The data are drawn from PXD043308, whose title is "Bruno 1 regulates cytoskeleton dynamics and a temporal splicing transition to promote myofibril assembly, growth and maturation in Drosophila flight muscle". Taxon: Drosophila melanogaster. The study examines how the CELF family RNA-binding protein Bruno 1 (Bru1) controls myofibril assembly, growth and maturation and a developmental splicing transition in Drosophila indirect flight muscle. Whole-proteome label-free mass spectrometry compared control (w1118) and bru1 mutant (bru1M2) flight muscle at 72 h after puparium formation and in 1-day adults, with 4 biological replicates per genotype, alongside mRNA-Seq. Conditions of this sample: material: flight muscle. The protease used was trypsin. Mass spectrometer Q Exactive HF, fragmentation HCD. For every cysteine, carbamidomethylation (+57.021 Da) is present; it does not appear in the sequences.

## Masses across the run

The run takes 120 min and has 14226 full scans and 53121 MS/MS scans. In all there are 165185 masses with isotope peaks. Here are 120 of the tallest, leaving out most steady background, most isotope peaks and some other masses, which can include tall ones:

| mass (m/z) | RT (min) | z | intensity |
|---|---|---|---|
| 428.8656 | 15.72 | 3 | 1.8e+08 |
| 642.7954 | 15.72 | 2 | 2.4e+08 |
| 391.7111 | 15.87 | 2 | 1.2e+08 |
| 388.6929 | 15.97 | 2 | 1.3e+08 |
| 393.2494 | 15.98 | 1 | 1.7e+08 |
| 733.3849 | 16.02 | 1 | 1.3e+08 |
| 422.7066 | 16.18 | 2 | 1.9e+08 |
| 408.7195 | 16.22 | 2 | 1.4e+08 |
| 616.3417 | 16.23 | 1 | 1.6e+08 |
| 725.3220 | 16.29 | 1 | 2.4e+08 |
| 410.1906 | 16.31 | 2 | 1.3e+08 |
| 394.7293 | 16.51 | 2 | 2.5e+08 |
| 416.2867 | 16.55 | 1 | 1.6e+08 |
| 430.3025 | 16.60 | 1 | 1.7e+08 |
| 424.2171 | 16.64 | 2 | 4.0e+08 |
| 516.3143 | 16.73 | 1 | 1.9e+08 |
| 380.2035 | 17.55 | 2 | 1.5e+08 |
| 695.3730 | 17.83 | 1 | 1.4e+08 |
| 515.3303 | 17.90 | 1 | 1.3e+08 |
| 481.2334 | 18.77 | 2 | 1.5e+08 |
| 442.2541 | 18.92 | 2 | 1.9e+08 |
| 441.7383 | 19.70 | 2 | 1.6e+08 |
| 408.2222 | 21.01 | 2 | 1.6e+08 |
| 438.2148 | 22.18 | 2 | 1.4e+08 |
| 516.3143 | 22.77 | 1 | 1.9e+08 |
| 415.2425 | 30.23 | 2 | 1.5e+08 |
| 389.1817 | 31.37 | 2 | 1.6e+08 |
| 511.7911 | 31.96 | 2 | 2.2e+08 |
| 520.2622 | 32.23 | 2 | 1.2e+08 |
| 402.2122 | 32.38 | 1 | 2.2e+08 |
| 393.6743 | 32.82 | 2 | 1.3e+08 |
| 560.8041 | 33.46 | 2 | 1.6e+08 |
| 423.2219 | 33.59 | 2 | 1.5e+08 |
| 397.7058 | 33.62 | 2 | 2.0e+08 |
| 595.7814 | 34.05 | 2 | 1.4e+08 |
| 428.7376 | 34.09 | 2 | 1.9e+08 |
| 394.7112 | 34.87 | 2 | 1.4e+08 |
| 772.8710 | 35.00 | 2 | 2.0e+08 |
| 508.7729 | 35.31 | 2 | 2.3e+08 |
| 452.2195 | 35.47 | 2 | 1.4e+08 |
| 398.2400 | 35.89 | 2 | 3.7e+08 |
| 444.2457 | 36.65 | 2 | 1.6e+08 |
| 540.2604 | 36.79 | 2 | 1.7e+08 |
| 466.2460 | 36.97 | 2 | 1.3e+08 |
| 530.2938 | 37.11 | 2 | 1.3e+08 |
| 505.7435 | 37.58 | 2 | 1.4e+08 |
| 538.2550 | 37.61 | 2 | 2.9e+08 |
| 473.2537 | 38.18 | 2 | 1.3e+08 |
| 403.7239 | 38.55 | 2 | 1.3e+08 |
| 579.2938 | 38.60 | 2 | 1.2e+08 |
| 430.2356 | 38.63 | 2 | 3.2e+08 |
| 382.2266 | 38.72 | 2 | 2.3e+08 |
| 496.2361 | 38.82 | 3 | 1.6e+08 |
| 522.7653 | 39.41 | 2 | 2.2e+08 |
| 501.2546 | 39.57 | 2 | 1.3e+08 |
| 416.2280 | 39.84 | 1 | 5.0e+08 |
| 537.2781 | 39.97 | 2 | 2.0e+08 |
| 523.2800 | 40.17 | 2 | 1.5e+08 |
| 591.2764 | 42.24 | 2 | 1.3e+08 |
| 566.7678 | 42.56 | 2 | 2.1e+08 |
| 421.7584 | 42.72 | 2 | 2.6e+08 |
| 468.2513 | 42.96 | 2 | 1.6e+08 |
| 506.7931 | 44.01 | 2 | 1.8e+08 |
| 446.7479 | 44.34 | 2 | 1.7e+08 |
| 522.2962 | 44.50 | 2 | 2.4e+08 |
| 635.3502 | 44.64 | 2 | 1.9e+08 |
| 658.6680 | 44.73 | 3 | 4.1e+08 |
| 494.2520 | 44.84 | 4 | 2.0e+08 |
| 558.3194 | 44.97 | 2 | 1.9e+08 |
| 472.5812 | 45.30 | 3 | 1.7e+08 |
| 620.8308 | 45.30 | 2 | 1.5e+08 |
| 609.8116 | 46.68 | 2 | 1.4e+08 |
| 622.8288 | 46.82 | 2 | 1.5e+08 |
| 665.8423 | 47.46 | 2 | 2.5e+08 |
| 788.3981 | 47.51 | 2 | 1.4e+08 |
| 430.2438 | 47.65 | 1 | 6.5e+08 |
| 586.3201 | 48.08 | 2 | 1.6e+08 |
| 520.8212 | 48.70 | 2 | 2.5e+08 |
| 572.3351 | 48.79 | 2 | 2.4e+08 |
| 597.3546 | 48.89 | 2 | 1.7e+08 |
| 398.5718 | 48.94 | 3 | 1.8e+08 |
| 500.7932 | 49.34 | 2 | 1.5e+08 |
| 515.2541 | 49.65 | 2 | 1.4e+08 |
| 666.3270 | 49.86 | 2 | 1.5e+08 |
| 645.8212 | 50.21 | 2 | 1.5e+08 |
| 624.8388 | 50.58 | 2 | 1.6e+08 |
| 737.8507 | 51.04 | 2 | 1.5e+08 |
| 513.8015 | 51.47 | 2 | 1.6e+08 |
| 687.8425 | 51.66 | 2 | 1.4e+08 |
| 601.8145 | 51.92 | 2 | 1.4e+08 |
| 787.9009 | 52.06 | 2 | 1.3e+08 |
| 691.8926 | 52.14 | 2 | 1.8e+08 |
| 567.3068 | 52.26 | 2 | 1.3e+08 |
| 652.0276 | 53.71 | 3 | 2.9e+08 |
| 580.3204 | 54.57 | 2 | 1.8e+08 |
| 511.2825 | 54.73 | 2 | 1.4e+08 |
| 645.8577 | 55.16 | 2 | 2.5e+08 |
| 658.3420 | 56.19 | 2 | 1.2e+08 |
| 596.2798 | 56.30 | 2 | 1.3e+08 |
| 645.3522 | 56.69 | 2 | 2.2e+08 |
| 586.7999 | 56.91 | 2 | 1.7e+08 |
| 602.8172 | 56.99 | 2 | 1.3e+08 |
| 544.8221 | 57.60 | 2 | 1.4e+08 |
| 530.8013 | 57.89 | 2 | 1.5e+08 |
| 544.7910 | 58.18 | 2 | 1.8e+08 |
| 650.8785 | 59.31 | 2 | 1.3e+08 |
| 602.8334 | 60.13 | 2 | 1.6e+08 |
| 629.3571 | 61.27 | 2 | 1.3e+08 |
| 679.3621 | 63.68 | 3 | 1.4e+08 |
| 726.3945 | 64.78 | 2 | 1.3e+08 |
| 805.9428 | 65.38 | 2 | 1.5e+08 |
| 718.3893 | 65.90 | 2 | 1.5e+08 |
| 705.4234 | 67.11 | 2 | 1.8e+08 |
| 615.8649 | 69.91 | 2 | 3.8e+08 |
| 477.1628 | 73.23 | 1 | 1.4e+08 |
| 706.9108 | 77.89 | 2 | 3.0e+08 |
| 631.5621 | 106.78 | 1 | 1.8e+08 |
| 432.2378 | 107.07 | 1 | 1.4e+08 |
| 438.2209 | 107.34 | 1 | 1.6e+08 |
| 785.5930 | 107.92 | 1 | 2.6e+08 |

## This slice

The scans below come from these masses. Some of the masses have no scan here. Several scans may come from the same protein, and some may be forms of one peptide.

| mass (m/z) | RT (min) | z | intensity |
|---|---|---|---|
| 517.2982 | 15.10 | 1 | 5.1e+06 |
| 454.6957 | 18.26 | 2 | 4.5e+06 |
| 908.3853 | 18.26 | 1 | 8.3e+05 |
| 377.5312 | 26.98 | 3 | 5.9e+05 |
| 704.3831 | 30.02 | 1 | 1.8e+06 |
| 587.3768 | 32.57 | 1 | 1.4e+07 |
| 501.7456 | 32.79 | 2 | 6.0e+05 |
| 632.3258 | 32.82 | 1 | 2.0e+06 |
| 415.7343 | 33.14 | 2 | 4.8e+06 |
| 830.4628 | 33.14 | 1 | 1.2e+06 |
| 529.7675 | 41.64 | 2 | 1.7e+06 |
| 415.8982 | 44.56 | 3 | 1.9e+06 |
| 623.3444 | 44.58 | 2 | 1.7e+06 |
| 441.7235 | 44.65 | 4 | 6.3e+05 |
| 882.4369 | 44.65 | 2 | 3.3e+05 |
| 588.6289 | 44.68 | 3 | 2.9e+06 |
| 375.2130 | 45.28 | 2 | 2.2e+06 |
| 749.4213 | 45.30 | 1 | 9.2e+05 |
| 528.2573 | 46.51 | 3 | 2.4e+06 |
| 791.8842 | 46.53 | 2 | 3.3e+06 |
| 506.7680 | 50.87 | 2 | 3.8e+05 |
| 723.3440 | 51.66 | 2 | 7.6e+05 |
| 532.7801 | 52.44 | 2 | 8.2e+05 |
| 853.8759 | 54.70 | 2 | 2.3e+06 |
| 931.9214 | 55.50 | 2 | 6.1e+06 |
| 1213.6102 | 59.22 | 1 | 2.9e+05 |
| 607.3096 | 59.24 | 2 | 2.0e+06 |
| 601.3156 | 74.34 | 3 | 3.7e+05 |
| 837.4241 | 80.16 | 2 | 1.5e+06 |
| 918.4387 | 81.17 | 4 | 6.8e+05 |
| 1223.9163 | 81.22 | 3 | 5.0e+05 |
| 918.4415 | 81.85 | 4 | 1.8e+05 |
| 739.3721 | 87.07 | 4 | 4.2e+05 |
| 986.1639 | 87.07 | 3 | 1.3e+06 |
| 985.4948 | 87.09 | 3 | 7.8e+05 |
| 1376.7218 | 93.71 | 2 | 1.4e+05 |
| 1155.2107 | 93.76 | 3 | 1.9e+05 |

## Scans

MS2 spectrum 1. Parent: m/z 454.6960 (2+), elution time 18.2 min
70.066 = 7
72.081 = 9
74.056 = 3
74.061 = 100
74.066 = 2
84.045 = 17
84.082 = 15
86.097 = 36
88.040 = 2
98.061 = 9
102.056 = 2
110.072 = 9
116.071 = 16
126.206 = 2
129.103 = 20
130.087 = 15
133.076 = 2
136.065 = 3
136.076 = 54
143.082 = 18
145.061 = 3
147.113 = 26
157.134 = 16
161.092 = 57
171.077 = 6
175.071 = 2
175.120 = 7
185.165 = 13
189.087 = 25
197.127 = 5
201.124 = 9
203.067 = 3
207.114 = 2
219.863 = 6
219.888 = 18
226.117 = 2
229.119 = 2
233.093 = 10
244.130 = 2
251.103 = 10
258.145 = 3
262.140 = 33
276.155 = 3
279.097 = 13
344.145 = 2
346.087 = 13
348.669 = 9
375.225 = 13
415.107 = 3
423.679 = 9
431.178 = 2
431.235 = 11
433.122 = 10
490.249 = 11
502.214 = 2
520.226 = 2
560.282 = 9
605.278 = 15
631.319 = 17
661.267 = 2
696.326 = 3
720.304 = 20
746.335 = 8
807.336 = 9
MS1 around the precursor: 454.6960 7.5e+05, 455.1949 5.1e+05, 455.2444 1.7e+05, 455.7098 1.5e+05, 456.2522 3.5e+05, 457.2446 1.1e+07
Suggested sequence: TSDDDIDK
Confidence: 99%
Matched peaks:
74.061  a1
84.082  Imm-K-17
86.097  Imm-L/I
88.040  Imm-D
129.103  y1-18
130.087  y1-17
147.113  y1
161.092  a2
171.077  b2-18
175.071  internal SD-28
189.087  b2
201.124  internal DI-28
203.067  internal SD
229.119  internal DI
244.130  y2-18
262.140  y2
344.145  internal DDI
346.087  internal DDD
375.225  y3
433.122  internal SDDD
490.249  y4
605.278  y5
720.304  y6
807.336  y7

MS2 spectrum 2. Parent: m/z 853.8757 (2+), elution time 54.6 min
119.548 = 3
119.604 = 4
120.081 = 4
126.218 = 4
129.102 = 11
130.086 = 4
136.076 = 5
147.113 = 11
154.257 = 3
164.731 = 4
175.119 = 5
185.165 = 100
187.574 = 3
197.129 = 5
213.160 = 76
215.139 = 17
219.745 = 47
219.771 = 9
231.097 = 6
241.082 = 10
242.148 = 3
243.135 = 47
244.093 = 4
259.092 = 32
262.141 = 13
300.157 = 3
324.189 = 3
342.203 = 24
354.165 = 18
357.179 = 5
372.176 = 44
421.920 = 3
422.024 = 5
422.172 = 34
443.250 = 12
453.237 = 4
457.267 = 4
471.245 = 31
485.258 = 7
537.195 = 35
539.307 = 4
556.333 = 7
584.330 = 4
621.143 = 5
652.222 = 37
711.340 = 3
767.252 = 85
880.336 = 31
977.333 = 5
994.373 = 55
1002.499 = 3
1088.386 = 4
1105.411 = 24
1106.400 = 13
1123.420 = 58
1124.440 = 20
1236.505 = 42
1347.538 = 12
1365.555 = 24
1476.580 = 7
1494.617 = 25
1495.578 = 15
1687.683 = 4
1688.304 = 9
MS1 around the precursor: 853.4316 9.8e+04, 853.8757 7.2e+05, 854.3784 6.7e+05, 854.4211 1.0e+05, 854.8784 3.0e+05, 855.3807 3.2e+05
Suggested sequence: VLEELENIDDDCDK
Confidence: 99%
Matched peaks:
129.102  y1-18
130.086  y1-17
147.113  y1
185.165  a2
213.160  b2
215.139  internal LE-28
231.097  internal EE-28
241.082  internal EE-18
243.135  internal LE
244.093  internal EN
259.092  internal EE
262.141  y2
324.189  b3-18
342.203  b3
354.165  internal LEE-18
357.179  internal LEN
372.176  internal LEE
422.172  y3
443.250  a4
453.237  b4-18
471.245  b4
485.258  internal LEEL
537.195  y4
556.333  a5
584.330  b5
652.222  y5
767.252  y6
880.336  y7
994.373  y8
1105.411  y9-18
1106.400  y9-17
1123.420  y9
1236.505  y10
1347.538  y11-18
1365.555  y11
1476.580  y12-18

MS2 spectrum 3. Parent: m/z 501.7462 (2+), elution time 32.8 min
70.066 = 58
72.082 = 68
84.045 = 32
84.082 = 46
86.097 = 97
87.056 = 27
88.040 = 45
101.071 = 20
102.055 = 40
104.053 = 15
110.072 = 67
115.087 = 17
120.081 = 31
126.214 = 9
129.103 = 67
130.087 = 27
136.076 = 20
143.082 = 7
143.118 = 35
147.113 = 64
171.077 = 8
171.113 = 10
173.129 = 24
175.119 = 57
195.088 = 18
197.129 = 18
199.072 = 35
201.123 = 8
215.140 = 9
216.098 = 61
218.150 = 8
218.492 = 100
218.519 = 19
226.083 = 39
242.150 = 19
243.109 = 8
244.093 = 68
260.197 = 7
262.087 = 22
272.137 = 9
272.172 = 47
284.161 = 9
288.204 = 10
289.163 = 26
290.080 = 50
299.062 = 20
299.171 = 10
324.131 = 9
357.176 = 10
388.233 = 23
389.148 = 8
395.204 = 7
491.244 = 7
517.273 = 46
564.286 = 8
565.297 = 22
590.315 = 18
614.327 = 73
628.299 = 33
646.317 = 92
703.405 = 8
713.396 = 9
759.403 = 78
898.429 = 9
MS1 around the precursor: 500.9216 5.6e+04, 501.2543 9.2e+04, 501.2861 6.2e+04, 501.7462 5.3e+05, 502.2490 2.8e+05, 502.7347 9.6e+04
Suggested sequence: NEIEEVNR
Confidence: 99%
Matched peaks:
72.082  Imm-V
84.045  Imm-E-18
86.097  Imm-L/I
87.056  a1
102.055  Imm-E
175.119  y1
216.098  a2
226.083  b2-18
244.093  b2
272.137  y2-17
289.163  y2
357.176  b3
388.233  y3
517.273  y4
628.299  y5-18
646.317  y5
759.403  y6

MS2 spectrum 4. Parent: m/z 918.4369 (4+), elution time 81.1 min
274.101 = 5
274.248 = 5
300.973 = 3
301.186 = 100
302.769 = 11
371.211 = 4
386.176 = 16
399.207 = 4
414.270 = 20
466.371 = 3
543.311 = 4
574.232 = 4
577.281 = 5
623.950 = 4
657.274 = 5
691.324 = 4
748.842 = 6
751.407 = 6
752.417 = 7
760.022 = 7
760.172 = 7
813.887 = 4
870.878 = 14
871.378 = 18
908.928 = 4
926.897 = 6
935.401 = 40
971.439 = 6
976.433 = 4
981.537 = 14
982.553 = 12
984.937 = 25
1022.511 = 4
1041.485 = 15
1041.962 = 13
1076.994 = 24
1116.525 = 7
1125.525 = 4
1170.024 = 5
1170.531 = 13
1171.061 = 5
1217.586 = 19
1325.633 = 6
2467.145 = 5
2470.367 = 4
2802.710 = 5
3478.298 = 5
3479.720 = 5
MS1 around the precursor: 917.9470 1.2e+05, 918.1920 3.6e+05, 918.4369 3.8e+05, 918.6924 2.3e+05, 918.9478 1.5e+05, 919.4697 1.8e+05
Suggested sequence: NRDPLHFTGDLDDEDEVLAWITDDETLEIPGK isolated at M+2
Confidence: 99%
Matched peaks:
301.186  y3
371.211  internal LAW
386.176  b3
414.270  y4
543.311  y5
577.281  b10^2+
691.324  b12^2+
748.842  b13^2+
870.878  b15^2+
871.378  b15^2+ 13C
926.897  b16-17^2+
935.401  b16^2+
971.439  b25^3+
976.433  b17-17^2+
984.937  b17^2+
1022.511  y18^2+
1041.485  b18^2+
1076.994  b19^2+
1116.525  y10
1170.024  b20^2+
1170.531  b20^2+ 13C
1217.586  y11
1325.633  b23-18^2+

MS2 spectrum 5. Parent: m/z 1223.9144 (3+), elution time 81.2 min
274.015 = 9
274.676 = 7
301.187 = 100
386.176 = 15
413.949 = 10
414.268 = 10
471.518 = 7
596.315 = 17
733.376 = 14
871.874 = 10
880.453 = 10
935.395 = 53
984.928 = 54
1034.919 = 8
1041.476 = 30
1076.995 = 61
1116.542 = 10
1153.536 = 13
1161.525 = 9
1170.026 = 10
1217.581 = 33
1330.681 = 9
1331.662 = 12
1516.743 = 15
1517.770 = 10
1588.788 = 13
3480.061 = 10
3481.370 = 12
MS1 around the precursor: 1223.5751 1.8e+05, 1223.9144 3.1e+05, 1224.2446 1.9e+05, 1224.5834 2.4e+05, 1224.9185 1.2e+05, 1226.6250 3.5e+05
Suggested sequence: NRDPLHFTGDLDDEDEVLAWITDDETLEIPGK isolated at M+1
Confidence: 90%
Matched peaks:
301.187  y3
386.176  b3
414.268  y4
596.315  b5
733.376  b6
880.453  b7
935.395  b16^2+
984.928  b17^2+
1041.476  b18^2+
1076.995  b19^2+
1116.542  y10
1153.536  b10
1161.525  b20-17^2+
1170.026  b20^2+
1217.581  y11
1330.681  y12
1516.743  y13

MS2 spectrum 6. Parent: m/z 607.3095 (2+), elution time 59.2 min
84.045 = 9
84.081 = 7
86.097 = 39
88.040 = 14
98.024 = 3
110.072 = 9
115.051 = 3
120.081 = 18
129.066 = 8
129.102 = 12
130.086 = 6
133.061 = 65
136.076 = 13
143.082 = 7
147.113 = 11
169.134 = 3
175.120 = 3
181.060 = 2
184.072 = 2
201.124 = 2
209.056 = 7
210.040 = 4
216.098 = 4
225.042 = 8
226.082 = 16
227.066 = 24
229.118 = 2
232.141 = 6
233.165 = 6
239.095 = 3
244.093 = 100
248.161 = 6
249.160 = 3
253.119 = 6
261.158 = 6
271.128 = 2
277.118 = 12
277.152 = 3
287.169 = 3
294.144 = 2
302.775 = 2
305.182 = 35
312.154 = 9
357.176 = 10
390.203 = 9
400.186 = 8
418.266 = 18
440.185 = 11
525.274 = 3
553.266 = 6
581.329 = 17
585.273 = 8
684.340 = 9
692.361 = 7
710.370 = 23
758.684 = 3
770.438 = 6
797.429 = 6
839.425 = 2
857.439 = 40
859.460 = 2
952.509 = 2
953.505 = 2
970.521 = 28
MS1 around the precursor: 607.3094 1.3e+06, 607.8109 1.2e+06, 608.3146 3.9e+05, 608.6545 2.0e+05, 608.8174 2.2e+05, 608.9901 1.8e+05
Suggested sequence: DQLFEYIGTK
Confidence: 99%
Matched peaks:
84.045  Imm-E-18
84.081  Imm-K-17
86.097  Imm-L/I
88.040  a1
120.081  Imm-F
129.102  y1-18
130.086  y1-17
136.076  Imm-Y
147.113  y1
216.098  a2
226.082  b2-18
227.066  b2-17
233.165  internal LF-28
244.093  b2
248.161  y2
249.160  internal YI-28
261.158  internal LF
277.118  internal FE
277.152  internal YI
287.169  y3-18
305.182  y3
357.176  b3
390.203  internal LFE
418.266  y4
553.266  internal LFEY
581.329  y5
692.361  y6-18
710.370  y6
839.425  y7-18
857.439  y7
952.509  y8-18
953.505  y8-17
970.521  y8

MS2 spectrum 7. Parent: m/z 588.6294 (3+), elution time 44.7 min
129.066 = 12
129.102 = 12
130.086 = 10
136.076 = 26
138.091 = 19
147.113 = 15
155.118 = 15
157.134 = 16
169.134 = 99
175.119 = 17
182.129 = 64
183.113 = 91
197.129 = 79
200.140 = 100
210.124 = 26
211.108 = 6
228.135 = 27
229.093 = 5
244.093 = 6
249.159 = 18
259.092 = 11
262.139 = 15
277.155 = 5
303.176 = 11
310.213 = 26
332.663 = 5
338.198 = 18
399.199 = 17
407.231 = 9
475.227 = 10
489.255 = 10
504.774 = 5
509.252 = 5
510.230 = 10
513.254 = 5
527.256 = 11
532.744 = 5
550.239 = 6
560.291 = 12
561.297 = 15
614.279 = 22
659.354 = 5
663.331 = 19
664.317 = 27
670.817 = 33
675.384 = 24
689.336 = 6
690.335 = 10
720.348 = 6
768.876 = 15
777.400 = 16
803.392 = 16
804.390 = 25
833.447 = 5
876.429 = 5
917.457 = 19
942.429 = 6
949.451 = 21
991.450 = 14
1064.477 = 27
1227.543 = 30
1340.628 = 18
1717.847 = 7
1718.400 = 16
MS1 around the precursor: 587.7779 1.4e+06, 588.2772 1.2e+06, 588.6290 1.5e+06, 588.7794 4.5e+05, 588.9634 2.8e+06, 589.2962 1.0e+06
Suggested sequence: QVPVLYDGDLHQHDK
Confidence: 99%
Matched peaks:
129.102  y1-18
130.086  y1-17
136.076  Imm-Y
147.113  y1
169.134  internal VP-28
197.129  internal VP
200.140  a2
210.124  b2-18
211.108  b2-17
228.135  b2
249.159  internal LY-28
262.139  y2
277.155  internal LY
310.213  internal PVL
332.663  y5^2+
399.199  y3
407.231  b4-17
475.227  y8^2+
509.252  y4-18
510.230  y4-17
527.256  y4
532.744  y9^2+
614.279  y10^2+
664.317  y5
670.817  y11^2+
720.348  y12^2+
768.876  y13^2+
777.400  y6
949.451  y8
1064.477  y9
1227.543  y10
1340.628  y11

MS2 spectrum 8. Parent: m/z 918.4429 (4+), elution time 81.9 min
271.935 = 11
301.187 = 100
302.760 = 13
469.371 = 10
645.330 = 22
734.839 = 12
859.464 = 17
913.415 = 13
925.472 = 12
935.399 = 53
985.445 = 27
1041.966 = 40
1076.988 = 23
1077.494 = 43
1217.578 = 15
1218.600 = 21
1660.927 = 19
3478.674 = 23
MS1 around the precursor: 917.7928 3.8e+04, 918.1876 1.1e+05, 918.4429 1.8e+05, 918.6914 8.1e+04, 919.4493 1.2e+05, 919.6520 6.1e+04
Suggested sequence: NRDPLHFTGDLDDEDEVLAWITDDETLEIPGK isolated at M+2
Confidence: 55%
Matched peaks:
301.187  y3
935.399  b16^2+
1076.988  b19^2+
1077.494  b19^2+ 13C
1217.578  y11

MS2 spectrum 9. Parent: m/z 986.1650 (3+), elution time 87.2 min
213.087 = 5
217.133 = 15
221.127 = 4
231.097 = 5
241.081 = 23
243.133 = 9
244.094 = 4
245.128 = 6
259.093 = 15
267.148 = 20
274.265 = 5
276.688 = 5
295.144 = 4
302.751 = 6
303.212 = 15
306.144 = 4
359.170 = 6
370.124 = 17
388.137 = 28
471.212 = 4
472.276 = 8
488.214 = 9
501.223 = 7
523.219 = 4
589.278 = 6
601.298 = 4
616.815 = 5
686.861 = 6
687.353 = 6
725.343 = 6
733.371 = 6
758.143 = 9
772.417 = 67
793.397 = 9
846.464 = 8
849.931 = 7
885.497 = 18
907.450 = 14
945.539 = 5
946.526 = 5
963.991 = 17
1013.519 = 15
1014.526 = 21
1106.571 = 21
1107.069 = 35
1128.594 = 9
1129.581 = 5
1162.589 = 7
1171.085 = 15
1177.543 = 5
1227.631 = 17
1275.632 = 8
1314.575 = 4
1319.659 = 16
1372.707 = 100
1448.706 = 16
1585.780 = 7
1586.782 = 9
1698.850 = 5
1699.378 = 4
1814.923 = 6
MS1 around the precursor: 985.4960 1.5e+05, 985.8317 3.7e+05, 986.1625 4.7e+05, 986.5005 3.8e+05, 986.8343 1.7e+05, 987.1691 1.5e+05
Suggested sequence: EEEILEWVIDLHESTADVIESVDRK isolated at M+2
Confidence: 99%
Matched peaks:
231.097  a2
241.081  b2-18
243.133  internal EI
259.093  b2
303.212  y2
370.124  b3-18
388.137  b3
501.223  b4
725.343  b6-18
733.371  y6
793.397  y14^2+
846.464  y7
849.931  y15^2+
907.450  y16^2+
945.539  y8
963.991  y17^2+
1013.519  y18^2+
1106.571  y19^2+
1107.069  y19^2+ 13C
1162.589  y20-17^2+
1171.085  y20^2+
1227.631  y21^2+
1319.659  y12
1448.706  y13
1585.780  y14
1586.782  y14 13C
1698.850  y15

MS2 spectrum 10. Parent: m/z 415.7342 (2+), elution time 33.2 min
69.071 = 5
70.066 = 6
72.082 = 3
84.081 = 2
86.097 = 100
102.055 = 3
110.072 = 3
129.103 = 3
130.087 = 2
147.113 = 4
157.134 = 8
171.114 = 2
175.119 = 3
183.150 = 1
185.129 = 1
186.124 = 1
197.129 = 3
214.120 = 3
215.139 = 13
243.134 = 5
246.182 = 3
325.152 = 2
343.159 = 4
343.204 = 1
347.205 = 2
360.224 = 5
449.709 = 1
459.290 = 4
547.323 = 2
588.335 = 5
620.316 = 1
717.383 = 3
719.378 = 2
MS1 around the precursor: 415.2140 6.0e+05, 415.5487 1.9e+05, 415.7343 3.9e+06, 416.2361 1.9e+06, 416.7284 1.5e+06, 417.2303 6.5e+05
Suggested sequence: IEEVNVK
Confidence: 99%
Matched peaks:
72.082  Imm-V
84.081  Imm-K-17
86.097  Imm-L/I
102.055  Imm-E
129.103  y1-18
130.087  y1-17
147.113  y1
186.124  internal VN-28
214.120  internal VN
215.139  a2
243.134  b2
246.182  y2
325.152  internal EVN-18
343.159  internal EVN
360.224  y3
459.290  y4
588.335  y5
717.383  y6

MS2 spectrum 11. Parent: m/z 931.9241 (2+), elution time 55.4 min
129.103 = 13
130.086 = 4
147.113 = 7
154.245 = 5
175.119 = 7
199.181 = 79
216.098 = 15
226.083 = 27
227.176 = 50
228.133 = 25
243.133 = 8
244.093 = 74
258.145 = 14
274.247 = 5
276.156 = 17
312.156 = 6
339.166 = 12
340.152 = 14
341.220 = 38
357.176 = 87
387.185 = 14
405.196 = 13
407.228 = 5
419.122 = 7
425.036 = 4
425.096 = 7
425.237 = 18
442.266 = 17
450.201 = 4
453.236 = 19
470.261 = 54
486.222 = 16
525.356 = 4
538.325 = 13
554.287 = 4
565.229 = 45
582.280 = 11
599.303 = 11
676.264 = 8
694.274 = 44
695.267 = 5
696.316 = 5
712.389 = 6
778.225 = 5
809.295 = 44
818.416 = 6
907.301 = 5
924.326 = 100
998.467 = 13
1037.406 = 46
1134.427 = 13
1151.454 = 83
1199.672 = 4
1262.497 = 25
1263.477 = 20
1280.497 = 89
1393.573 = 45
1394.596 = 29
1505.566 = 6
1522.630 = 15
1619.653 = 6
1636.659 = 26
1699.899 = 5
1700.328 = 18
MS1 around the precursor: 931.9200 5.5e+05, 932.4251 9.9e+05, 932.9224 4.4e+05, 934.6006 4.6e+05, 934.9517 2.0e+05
Suggested sequence: ILNELENIDDECEEK
Confidence: 99%
Matched peaks:
129.103  y1-18
130.086  y1-17
147.113  y1
199.181  a2
216.098  internal NE-28
226.083  internal NE-18
227.176  b2
228.133  internal LN
243.133  internal EL
244.093  internal NE
258.145  y2-18
276.156  y2
339.166  internal LNE-18
341.220  b3
357.176  internal LNE
387.185  y3-18
405.196  y3
419.122  internal ECE
442.266  a4
453.236  b4-17
470.261  b4
486.222  internal NELE
565.229  y4
676.264  y5-18
694.274  y5
712.389  b6
809.295  y6
907.301  y7-17
924.326  y7
1037.406  y8
1134.427  y9-17
1151.454  y9
1262.497  y10-18
1263.477  y10-17
1280.497  y10
1393.573  y11
1522.630  y12
1619.653  y13-17
1636.659  y13

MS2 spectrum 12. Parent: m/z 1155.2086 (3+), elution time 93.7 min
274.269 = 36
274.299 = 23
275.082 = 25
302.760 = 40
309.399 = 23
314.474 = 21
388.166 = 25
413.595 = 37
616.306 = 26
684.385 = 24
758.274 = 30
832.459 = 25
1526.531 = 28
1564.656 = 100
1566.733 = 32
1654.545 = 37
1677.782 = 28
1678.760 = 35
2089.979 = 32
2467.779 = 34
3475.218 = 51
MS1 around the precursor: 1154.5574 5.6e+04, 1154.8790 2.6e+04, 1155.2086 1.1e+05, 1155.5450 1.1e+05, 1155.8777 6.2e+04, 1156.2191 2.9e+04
Suggested sequence: INCNICDQILEGLELIDDECDVFGIHMVK isolated at M+1
Confidence: 55%
Matched peaks:
388.166  b3
684.385  y6
1564.656  y13
1677.782  y14
2089.979  y18

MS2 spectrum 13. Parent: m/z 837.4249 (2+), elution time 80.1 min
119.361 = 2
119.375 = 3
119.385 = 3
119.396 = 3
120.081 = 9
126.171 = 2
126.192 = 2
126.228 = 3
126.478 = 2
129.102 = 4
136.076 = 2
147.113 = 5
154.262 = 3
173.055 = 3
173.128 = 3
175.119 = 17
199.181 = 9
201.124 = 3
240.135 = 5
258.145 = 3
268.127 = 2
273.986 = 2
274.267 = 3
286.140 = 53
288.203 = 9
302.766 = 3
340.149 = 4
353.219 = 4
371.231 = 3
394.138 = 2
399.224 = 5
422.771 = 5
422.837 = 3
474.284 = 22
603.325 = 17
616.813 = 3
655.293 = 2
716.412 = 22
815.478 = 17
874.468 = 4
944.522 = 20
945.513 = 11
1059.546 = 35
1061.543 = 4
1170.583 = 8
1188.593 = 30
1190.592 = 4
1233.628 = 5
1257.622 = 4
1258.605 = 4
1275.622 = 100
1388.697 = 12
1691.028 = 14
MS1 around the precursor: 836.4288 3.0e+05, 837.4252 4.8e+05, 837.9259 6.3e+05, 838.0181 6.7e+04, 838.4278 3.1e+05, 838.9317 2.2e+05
Suggested sequence: GDLLSEDEVLEWLR
Confidence: 99%
Matched peaks:
173.055  b2
173.128  internal LS-28
175.119  y1
201.124  internal LS
258.145  a3
268.127  b3-18
286.140  b3
288.203  y2
371.231  a4
399.224  b4
474.284  y3
603.325  y4
716.412  y5
815.478  y6
944.522  y7
1059.546  y8
1170.583  y9-18
1188.593  y9
1257.622  y10-18
1258.605  y10-17
1275.622  y10
1388.697  y11

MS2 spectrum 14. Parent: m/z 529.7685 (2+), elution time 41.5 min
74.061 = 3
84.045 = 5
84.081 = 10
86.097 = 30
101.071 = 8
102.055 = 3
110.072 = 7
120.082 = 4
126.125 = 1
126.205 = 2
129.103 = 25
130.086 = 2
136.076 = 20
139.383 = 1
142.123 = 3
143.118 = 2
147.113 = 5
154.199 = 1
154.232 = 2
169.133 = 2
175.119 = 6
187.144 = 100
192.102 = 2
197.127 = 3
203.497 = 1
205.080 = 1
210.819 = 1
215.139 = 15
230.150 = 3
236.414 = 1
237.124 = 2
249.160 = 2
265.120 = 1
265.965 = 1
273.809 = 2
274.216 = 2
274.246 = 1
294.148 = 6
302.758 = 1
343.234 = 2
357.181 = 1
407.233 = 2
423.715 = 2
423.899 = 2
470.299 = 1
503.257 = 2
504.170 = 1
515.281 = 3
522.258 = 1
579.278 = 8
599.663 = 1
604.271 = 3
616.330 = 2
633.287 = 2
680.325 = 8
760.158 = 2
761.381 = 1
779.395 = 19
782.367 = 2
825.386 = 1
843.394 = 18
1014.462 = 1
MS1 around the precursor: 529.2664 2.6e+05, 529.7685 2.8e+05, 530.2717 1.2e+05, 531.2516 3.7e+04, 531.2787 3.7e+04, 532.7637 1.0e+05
Suggested sequence: TIYTGDLM[Oxidation]K isolated at M+1
Confidence: 99%
Matched peaks:
74.061  a1
84.081  Imm-K-17
86.097  Imm-L/I
129.103  y1-18
130.086  y1-17
136.076  Imm-Y
147.113  y1
187.144  a2
197.127  b2-18
215.139  b2
230.150  y2-64
237.124  internal YT-28
265.120  internal YT
294.148  y2
343.234  y3-64
407.233  y3
515.281  y5-64
522.258  y4
579.278  y5
616.330  y6-64
633.287  b6-18
680.325  y6
779.395  y7-64
825.386  y7-18
843.394  y7

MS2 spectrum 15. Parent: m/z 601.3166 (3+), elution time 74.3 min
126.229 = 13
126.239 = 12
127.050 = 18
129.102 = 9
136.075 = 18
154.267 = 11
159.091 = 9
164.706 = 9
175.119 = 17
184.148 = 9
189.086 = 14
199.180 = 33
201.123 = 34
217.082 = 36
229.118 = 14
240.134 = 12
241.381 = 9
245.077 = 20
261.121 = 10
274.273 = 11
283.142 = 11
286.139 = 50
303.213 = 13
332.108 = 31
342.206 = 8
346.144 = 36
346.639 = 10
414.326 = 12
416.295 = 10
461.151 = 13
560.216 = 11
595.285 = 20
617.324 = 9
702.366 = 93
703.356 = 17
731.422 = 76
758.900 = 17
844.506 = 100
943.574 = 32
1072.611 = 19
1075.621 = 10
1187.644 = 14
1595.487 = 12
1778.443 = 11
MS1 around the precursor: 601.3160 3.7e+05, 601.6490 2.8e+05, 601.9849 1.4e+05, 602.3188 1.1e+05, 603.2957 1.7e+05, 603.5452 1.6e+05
Compared with scan 13, the neutral mass is about 128.09 Da heavier. Recurring here: that scan's b3. Shifted by that mass: that scan's y1 to 303.213 (y2 here), y2 to 416.295 (y3 here), y4 to 731.422 (y5 here), y5 to 844.506 (y6 here), y6 to 943.574 (y7 here).
Suggested sequence: GDLLSEDEVLEWLRK
Confidence: 99%
Matched peaks:
129.102  y1-18
159.091  Imm-W
189.086  internal SE-28
201.123  internal LS
217.082  internal SE
229.118  internal DL
245.077  internal ED
286.139  b3
303.213  y2
332.108  internal SED
416.295  y3
461.151  internal SEDE
702.366  y11^2+
731.422  y5
758.900  y12^2+
844.506  y6
943.574  y7
1072.611  y8
1187.644  y9

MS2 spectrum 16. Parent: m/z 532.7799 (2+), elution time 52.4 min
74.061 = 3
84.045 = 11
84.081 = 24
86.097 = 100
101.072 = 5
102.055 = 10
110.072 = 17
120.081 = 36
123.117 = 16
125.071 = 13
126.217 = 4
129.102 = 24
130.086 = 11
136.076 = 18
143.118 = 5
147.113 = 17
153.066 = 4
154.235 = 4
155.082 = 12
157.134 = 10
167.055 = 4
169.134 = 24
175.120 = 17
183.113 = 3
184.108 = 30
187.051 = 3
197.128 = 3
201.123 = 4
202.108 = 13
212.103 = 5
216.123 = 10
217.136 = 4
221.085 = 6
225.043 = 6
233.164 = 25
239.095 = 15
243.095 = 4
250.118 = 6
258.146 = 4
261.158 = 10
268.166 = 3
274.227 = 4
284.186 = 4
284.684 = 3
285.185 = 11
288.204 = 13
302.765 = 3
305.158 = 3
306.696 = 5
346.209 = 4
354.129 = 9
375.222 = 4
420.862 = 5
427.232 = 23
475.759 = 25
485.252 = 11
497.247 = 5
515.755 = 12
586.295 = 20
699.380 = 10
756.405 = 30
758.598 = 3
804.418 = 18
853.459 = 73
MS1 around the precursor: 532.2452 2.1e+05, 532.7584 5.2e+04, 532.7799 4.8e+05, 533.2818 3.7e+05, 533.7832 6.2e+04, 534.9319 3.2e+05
Suggested sequence: NPPGLTYFR
Confidence: 99%
Matched peaks:
74.061  Imm-T
86.097  Imm-L/I
120.081  Imm-F
136.076  Imm-Y
155.082  internal PG
175.120  y1
184.108  a2
212.103  b2
268.166  internal PGL
305.158  y2-17
427.232  y7^2+
475.759  y8^2+
485.252  y3
586.295  y4
699.380  y5
756.405  y6
853.459  y7

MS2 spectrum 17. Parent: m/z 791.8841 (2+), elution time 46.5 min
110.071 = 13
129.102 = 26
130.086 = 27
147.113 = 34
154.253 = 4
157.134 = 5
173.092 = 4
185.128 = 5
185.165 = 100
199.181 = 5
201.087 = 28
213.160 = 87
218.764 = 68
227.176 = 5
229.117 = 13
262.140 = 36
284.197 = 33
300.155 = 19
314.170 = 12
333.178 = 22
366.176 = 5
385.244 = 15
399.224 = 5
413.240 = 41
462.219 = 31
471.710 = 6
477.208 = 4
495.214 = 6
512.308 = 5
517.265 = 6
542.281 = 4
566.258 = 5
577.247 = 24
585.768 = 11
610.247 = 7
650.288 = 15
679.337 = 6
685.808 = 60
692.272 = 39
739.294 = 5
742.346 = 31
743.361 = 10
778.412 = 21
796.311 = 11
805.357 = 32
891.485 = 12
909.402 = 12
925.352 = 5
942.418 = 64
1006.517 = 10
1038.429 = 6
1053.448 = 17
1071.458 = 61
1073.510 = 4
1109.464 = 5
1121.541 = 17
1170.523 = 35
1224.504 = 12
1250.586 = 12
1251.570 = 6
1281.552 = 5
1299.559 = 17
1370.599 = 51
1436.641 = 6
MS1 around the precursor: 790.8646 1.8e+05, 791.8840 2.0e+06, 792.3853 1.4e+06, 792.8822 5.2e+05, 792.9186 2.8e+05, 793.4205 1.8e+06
Suggested sequence: VLAEVEHIDDEADK
Confidence: 99%
Matched peaks:
110.071  Imm-H
129.102  y1-18
130.086  y1-17
147.113  y1
157.134  internal LA-28
173.092  internal AE-28
185.128  internal LA
185.165  a2
201.087  internal AE
213.160  b2
229.117  internal EV
262.140  y2
284.197  b3
300.155  internal AEV
314.170  internal LAE
333.178  y3
366.176  internal VEH
385.244  a4
413.240  b4
462.219  y4
471.710  y8^2+
512.308  b5
577.247  y5
585.768  y10^2+
650.288  y11^2+
685.808  y12^2+
692.272  y6
742.346  y13^2+
778.412  b7
805.357  y7
891.485  b8
942.418  y8
1006.517  b9
1053.448  y9-18
1071.458  y9
1121.541  b10
1170.523  y10
1250.586  b11
1281.552  y11-18
1299.559  y11
1370.599  y12
1436.641  b13

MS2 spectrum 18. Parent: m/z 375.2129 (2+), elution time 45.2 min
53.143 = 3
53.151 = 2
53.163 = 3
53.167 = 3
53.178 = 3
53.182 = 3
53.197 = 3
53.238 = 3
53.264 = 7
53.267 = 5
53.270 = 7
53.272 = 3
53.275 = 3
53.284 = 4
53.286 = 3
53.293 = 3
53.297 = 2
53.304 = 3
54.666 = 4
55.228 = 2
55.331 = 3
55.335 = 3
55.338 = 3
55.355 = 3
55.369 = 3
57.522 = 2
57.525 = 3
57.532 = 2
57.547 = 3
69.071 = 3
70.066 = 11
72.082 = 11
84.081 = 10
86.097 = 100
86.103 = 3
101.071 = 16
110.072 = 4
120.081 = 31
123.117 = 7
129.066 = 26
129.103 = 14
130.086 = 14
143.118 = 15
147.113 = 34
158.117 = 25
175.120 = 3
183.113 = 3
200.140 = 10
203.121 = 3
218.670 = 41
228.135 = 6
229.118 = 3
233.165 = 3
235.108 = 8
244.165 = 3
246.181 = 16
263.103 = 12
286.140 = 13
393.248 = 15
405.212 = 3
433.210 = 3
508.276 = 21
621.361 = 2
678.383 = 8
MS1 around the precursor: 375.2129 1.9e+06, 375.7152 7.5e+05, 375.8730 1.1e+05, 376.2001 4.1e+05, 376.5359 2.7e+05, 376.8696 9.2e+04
Suggested sequence: AGIDFVK
Confidence: 99%
Matched peaks:
72.082  Imm-V
84.081  Imm-K-17
86.097  Imm-L/I
101.071  a2
120.081  Imm-F
129.066  b2
129.103  y1-18
130.086  y1-17
147.113  y1
229.118  internal ID
235.108  internal DF-28
246.181  y2
263.103  internal DF
286.140  internal GID
393.248  y3
433.210  internal GIDF
508.276  y4
621.361  y5
678.383  y6

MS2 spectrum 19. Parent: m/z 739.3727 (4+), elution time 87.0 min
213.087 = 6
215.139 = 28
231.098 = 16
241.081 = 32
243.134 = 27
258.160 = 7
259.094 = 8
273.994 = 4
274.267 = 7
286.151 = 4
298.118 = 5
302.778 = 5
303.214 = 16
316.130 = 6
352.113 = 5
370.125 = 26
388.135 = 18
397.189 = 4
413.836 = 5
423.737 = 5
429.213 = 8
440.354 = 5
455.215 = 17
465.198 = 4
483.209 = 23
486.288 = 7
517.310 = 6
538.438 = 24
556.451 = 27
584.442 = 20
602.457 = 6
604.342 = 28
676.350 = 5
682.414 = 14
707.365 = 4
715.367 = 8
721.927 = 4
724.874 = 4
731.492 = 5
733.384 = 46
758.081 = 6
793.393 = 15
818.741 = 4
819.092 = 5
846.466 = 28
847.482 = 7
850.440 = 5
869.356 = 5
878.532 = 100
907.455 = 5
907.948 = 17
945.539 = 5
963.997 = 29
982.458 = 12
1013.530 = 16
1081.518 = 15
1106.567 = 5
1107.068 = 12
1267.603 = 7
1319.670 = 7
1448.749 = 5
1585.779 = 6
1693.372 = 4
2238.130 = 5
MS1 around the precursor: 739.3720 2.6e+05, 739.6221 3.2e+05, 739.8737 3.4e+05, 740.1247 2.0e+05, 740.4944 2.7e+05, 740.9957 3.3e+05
Suggested sequence: EEEILEWVIDLHESTADVIESVDRK
Confidence: 99%
Matched peaks:
215.139  internal EI-28
231.098  a2
241.081  b2-18
243.134  internal EI
259.094  b2
298.118  internal EW-18
303.214  y2
316.130  internal EW
370.125  b3-18
388.135  b3
423.737  y7^2+
429.213  internal LEW
483.209  b4-18
517.310  y4
604.342  y5
715.367  y6-18
724.874  y13^2+
733.384  y6
793.393  y14^2+
846.466  y7
907.455  y16^2+
945.539  y8
963.997  y17^2+
1013.530  y18^2+
1106.567  y19^2+
1107.068  y19^2+ 13C
1319.670  y12
1585.779  y14

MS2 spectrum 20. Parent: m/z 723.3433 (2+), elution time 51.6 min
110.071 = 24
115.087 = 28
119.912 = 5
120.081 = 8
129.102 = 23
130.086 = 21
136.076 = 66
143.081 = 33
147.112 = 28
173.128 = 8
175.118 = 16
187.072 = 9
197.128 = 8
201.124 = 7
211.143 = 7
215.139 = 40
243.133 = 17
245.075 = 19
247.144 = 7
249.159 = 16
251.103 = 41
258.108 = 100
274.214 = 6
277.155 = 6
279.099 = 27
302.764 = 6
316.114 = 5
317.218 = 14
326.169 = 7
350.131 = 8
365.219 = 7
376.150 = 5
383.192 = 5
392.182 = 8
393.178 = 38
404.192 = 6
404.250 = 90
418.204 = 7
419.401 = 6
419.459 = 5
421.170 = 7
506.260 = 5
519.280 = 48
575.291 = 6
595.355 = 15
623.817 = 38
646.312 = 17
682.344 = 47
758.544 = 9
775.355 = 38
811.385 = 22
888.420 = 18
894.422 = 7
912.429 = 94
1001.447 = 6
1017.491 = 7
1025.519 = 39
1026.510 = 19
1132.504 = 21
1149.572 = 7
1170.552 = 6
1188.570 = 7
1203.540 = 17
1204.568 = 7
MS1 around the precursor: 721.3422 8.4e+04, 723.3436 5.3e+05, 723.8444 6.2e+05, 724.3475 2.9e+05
Suggested sequence: ELADEIEEVNER
Confidence: 90%
Matched peaks:
175.118  y1
215.139  a2
243.133  b2
418.204  y3
646.312  y5
775.355  y6
1017.491  y8
1132.504  y9
1203.540  y10
Further peaks fit a co-eluting peptide: AADYLTEYNSGIK, 2+, precursor 722.85. Ions: b2 143.081, y1 147.112, b3 258.108, y3 317.218, y4 404.250, b4 421.170

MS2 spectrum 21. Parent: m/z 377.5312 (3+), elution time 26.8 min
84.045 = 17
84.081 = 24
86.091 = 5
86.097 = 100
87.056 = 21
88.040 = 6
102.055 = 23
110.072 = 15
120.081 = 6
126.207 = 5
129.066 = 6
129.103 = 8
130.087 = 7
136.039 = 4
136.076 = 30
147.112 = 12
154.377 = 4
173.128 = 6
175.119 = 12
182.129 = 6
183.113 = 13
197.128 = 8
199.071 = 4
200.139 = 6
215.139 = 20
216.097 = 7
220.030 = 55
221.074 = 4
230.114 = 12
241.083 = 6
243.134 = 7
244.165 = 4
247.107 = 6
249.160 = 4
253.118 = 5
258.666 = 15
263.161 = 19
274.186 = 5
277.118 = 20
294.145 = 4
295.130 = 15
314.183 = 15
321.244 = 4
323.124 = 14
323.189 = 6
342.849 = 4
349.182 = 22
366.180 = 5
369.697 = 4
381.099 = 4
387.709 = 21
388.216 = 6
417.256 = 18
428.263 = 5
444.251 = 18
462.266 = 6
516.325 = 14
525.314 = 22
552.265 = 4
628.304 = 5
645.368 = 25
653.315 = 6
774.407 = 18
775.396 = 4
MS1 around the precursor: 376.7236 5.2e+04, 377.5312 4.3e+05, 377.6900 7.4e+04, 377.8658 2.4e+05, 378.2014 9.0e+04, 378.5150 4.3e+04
Against scan 3, the neutral mass is about 128.09 Da heavier. Shifted by that mass: that scan's y2 to 417.256 (y3 here), y3 to 516.325 (y4 here), y4 to 645.368 (y5 here), y5 to 774.407 (y6 here).
Suggested sequence: NEIEEVNRK
Confidence: 99%
Matched peaks:
84.045  Imm-E-18
84.081  Imm-K-17
86.097  Imm-L/I
87.056  a1
102.055  Imm-E
129.103  y1-18
130.087  y1-17
147.112  y1
216.097  a2
258.666  y4^2+
314.183  y5-18^2+
323.189  y5^2+
387.709  y6^2+
417.256  y3
444.251  y7^2+
516.325  y4
645.368  y5
774.407  y6

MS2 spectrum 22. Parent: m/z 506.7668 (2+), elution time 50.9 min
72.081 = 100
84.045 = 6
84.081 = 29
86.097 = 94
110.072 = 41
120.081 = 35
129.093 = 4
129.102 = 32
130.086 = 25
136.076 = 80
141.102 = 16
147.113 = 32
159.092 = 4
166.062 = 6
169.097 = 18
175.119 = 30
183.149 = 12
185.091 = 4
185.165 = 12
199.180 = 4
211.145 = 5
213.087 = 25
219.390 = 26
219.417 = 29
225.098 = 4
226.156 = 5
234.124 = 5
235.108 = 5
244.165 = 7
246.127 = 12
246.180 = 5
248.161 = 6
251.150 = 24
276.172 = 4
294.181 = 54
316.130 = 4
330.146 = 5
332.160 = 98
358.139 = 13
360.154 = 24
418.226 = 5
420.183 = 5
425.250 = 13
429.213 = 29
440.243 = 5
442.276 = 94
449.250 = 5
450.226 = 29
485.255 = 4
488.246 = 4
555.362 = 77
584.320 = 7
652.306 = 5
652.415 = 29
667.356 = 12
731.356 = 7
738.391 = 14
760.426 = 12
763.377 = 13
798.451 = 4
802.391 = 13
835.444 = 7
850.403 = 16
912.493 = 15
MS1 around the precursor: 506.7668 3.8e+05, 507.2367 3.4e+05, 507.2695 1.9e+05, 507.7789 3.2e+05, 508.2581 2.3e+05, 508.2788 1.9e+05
Suggested sequence: LPAM[Oxidation]VYFR
Confidence: 99%
Matched peaks:
72.081  Imm-V
86.097  Imm-L/I
120.081  Imm-F
136.076  Imm-Y
175.119  y1
183.149  a2
211.145  b2
316.130  internal PAM[Oxidation]
418.226  y7-64^2+
429.213  b4
450.226  y7^2+
485.255  y3
584.320  y4
667.356  y5-64
731.356  y5
738.391  y6-64
802.391  y6
835.444  y7-64

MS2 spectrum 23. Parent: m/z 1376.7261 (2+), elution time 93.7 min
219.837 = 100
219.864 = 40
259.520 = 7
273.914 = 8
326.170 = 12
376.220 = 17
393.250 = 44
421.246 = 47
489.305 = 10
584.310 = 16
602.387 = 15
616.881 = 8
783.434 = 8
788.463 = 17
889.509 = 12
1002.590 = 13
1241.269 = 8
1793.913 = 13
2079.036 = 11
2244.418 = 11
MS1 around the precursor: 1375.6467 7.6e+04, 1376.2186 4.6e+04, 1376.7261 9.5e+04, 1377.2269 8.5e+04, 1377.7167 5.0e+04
Suggested sequence: EPVIYAGDLYEEEQILTWLITQK isolated at M+1
Confidence: 90%
Matched peaks:
326.170  b3
376.220  y3
421.246  b4-18
489.305  y4
584.310  b5-18
602.387  y5
788.463  y6
889.509  y7
1002.590  y8
1793.913  y14
2079.036  y17

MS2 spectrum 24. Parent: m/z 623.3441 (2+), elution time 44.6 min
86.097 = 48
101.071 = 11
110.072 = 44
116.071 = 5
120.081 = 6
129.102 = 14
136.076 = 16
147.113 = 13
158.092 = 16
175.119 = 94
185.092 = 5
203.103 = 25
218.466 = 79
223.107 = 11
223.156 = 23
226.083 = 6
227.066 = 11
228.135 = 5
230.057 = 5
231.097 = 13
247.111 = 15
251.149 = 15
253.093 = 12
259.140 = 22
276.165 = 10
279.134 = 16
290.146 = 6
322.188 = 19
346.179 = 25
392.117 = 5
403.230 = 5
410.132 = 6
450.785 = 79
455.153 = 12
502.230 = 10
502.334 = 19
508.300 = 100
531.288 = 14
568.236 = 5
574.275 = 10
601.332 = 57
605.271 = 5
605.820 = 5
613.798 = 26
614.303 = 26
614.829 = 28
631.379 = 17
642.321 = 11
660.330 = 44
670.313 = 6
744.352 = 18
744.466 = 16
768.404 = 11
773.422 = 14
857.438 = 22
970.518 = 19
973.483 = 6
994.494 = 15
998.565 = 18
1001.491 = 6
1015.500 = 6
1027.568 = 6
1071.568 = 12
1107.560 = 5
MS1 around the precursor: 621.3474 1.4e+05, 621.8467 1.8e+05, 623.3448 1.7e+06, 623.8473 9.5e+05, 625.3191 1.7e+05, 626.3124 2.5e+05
Suggested sequence: TEDRIELITR
Confidence: 99%
Matched peaks:
86.097  Imm-L/I
158.092  y1-17
175.119  y1
203.103  a2
231.097  b2
259.140  y2-17
276.165  y2
450.785  y7^2+
502.230  b4
502.334  y4
508.300  y8^2+
614.829  p-17^2+
631.379  y5
744.352  b6
744.466  y6
857.438  b7
970.518  b8
998.565  y8-17
1071.568  b9

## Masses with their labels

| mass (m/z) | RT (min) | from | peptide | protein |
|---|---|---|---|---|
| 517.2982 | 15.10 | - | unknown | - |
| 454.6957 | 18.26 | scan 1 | TSDDDIDK | hlk |
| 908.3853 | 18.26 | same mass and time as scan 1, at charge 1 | TSDDDIDK | hlk |
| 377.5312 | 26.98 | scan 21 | NEIEEVNRK | hlk |
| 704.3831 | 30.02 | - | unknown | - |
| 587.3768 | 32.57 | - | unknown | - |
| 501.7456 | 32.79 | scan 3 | NEIEEVNR | hlk |
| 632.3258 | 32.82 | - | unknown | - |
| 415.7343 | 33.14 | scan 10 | IEEVNVK | hlk |
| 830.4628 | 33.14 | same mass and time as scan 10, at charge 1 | IEEVNVK | hlk |
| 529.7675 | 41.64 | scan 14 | TIYTGDLM[Oxidation]K isolated at M+1 | hlk |
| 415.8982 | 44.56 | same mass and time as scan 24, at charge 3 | TEDRIELITR | hlk |
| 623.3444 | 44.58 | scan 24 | TEDRIELITR | hlk |
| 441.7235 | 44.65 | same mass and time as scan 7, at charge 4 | QVPVLYDGDLHQHDK | hlk |
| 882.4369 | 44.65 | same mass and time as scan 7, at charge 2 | QVPVLYDGDLHQHDK | hlk |
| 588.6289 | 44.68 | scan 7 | QVPVLYDGDLHQHDK | hlk |
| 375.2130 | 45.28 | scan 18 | AGIDFVK | hlk |
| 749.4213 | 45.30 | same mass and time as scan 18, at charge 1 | AGIDFVK | hlk |
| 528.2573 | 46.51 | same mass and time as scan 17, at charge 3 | VLAEVEHIDDEADK | hlk |
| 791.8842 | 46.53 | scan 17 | VLAEVEHIDDEADK | hlk |
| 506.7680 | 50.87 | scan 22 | LPAM[Oxidation]VYFR | hlk |
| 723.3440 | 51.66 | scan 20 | ELADEIEEVNER | hlk |
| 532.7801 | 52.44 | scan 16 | NPPGLTYFR | hlk |
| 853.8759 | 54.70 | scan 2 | VLEELENIDDDCDK | hlk |
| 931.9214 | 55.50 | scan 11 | ILNELENIDDECEEK | hlk |
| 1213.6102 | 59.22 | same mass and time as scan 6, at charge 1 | DQLFEYIGTK | hlk |
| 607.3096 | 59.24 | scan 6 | DQLFEYIGTK | hlk |
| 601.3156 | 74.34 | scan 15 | GDLLSEDEVLEWLRK | hlk |
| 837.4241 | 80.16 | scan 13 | GDLLSEDEVLEWLR | hlk |
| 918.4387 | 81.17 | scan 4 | NRDPLHFTGDLDDEDEVLAWITDDETLEIPGK isolated at M+2 | hlk |
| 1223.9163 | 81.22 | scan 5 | NRDPLHFTGDLDDEDEVLAWITDDETLEIPGK isolated at M+1 | hlk |
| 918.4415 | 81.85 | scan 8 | NRDPLHFTGDLDDEDEVLAWITDDETLEIPGK isolated at M+2 (uncertain) | hlk, if the peptide is right |
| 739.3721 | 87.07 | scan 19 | EEEILEWVIDLHESTADVIESVDRK | hlk |
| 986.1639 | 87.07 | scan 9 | EEEILEWVIDLHESTADVIESVDRK isolated at M+2 | hlk |
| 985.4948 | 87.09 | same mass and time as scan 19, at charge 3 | EEEILEWVIDLHESTADVIESVDRK | hlk |
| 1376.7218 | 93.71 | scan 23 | EPVIYAGDLYEEEQILTWLITQK isolated at M+1 | hlk |
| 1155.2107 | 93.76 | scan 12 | INCNICDQILEGLELIDDECDVFGIHMVK isolated at M+1 (uncertain) | hlk, if the peptide is right |

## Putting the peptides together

- Scans 1, 2, 3, 4, 5, 6, 7, 9, 10, 11, 13, 14, 15, 16, 17, 18, 19, 20, 21, 22, 23 and 24: 20 peptides of Hulk, isoform K (hlk, Q0E9N2). These scans cover residues 764-802, 829-843, 850-857, 876-909, 1014-1023, 1075-1083, 1149-1169, 1196-1218, 1258-1271, 1326-1335, 1488-1499, 1570-1584, 1599-1607, 1669-1676 and 1685-1699 of its 1746 residues. Scans 8 and 12 may belong here too.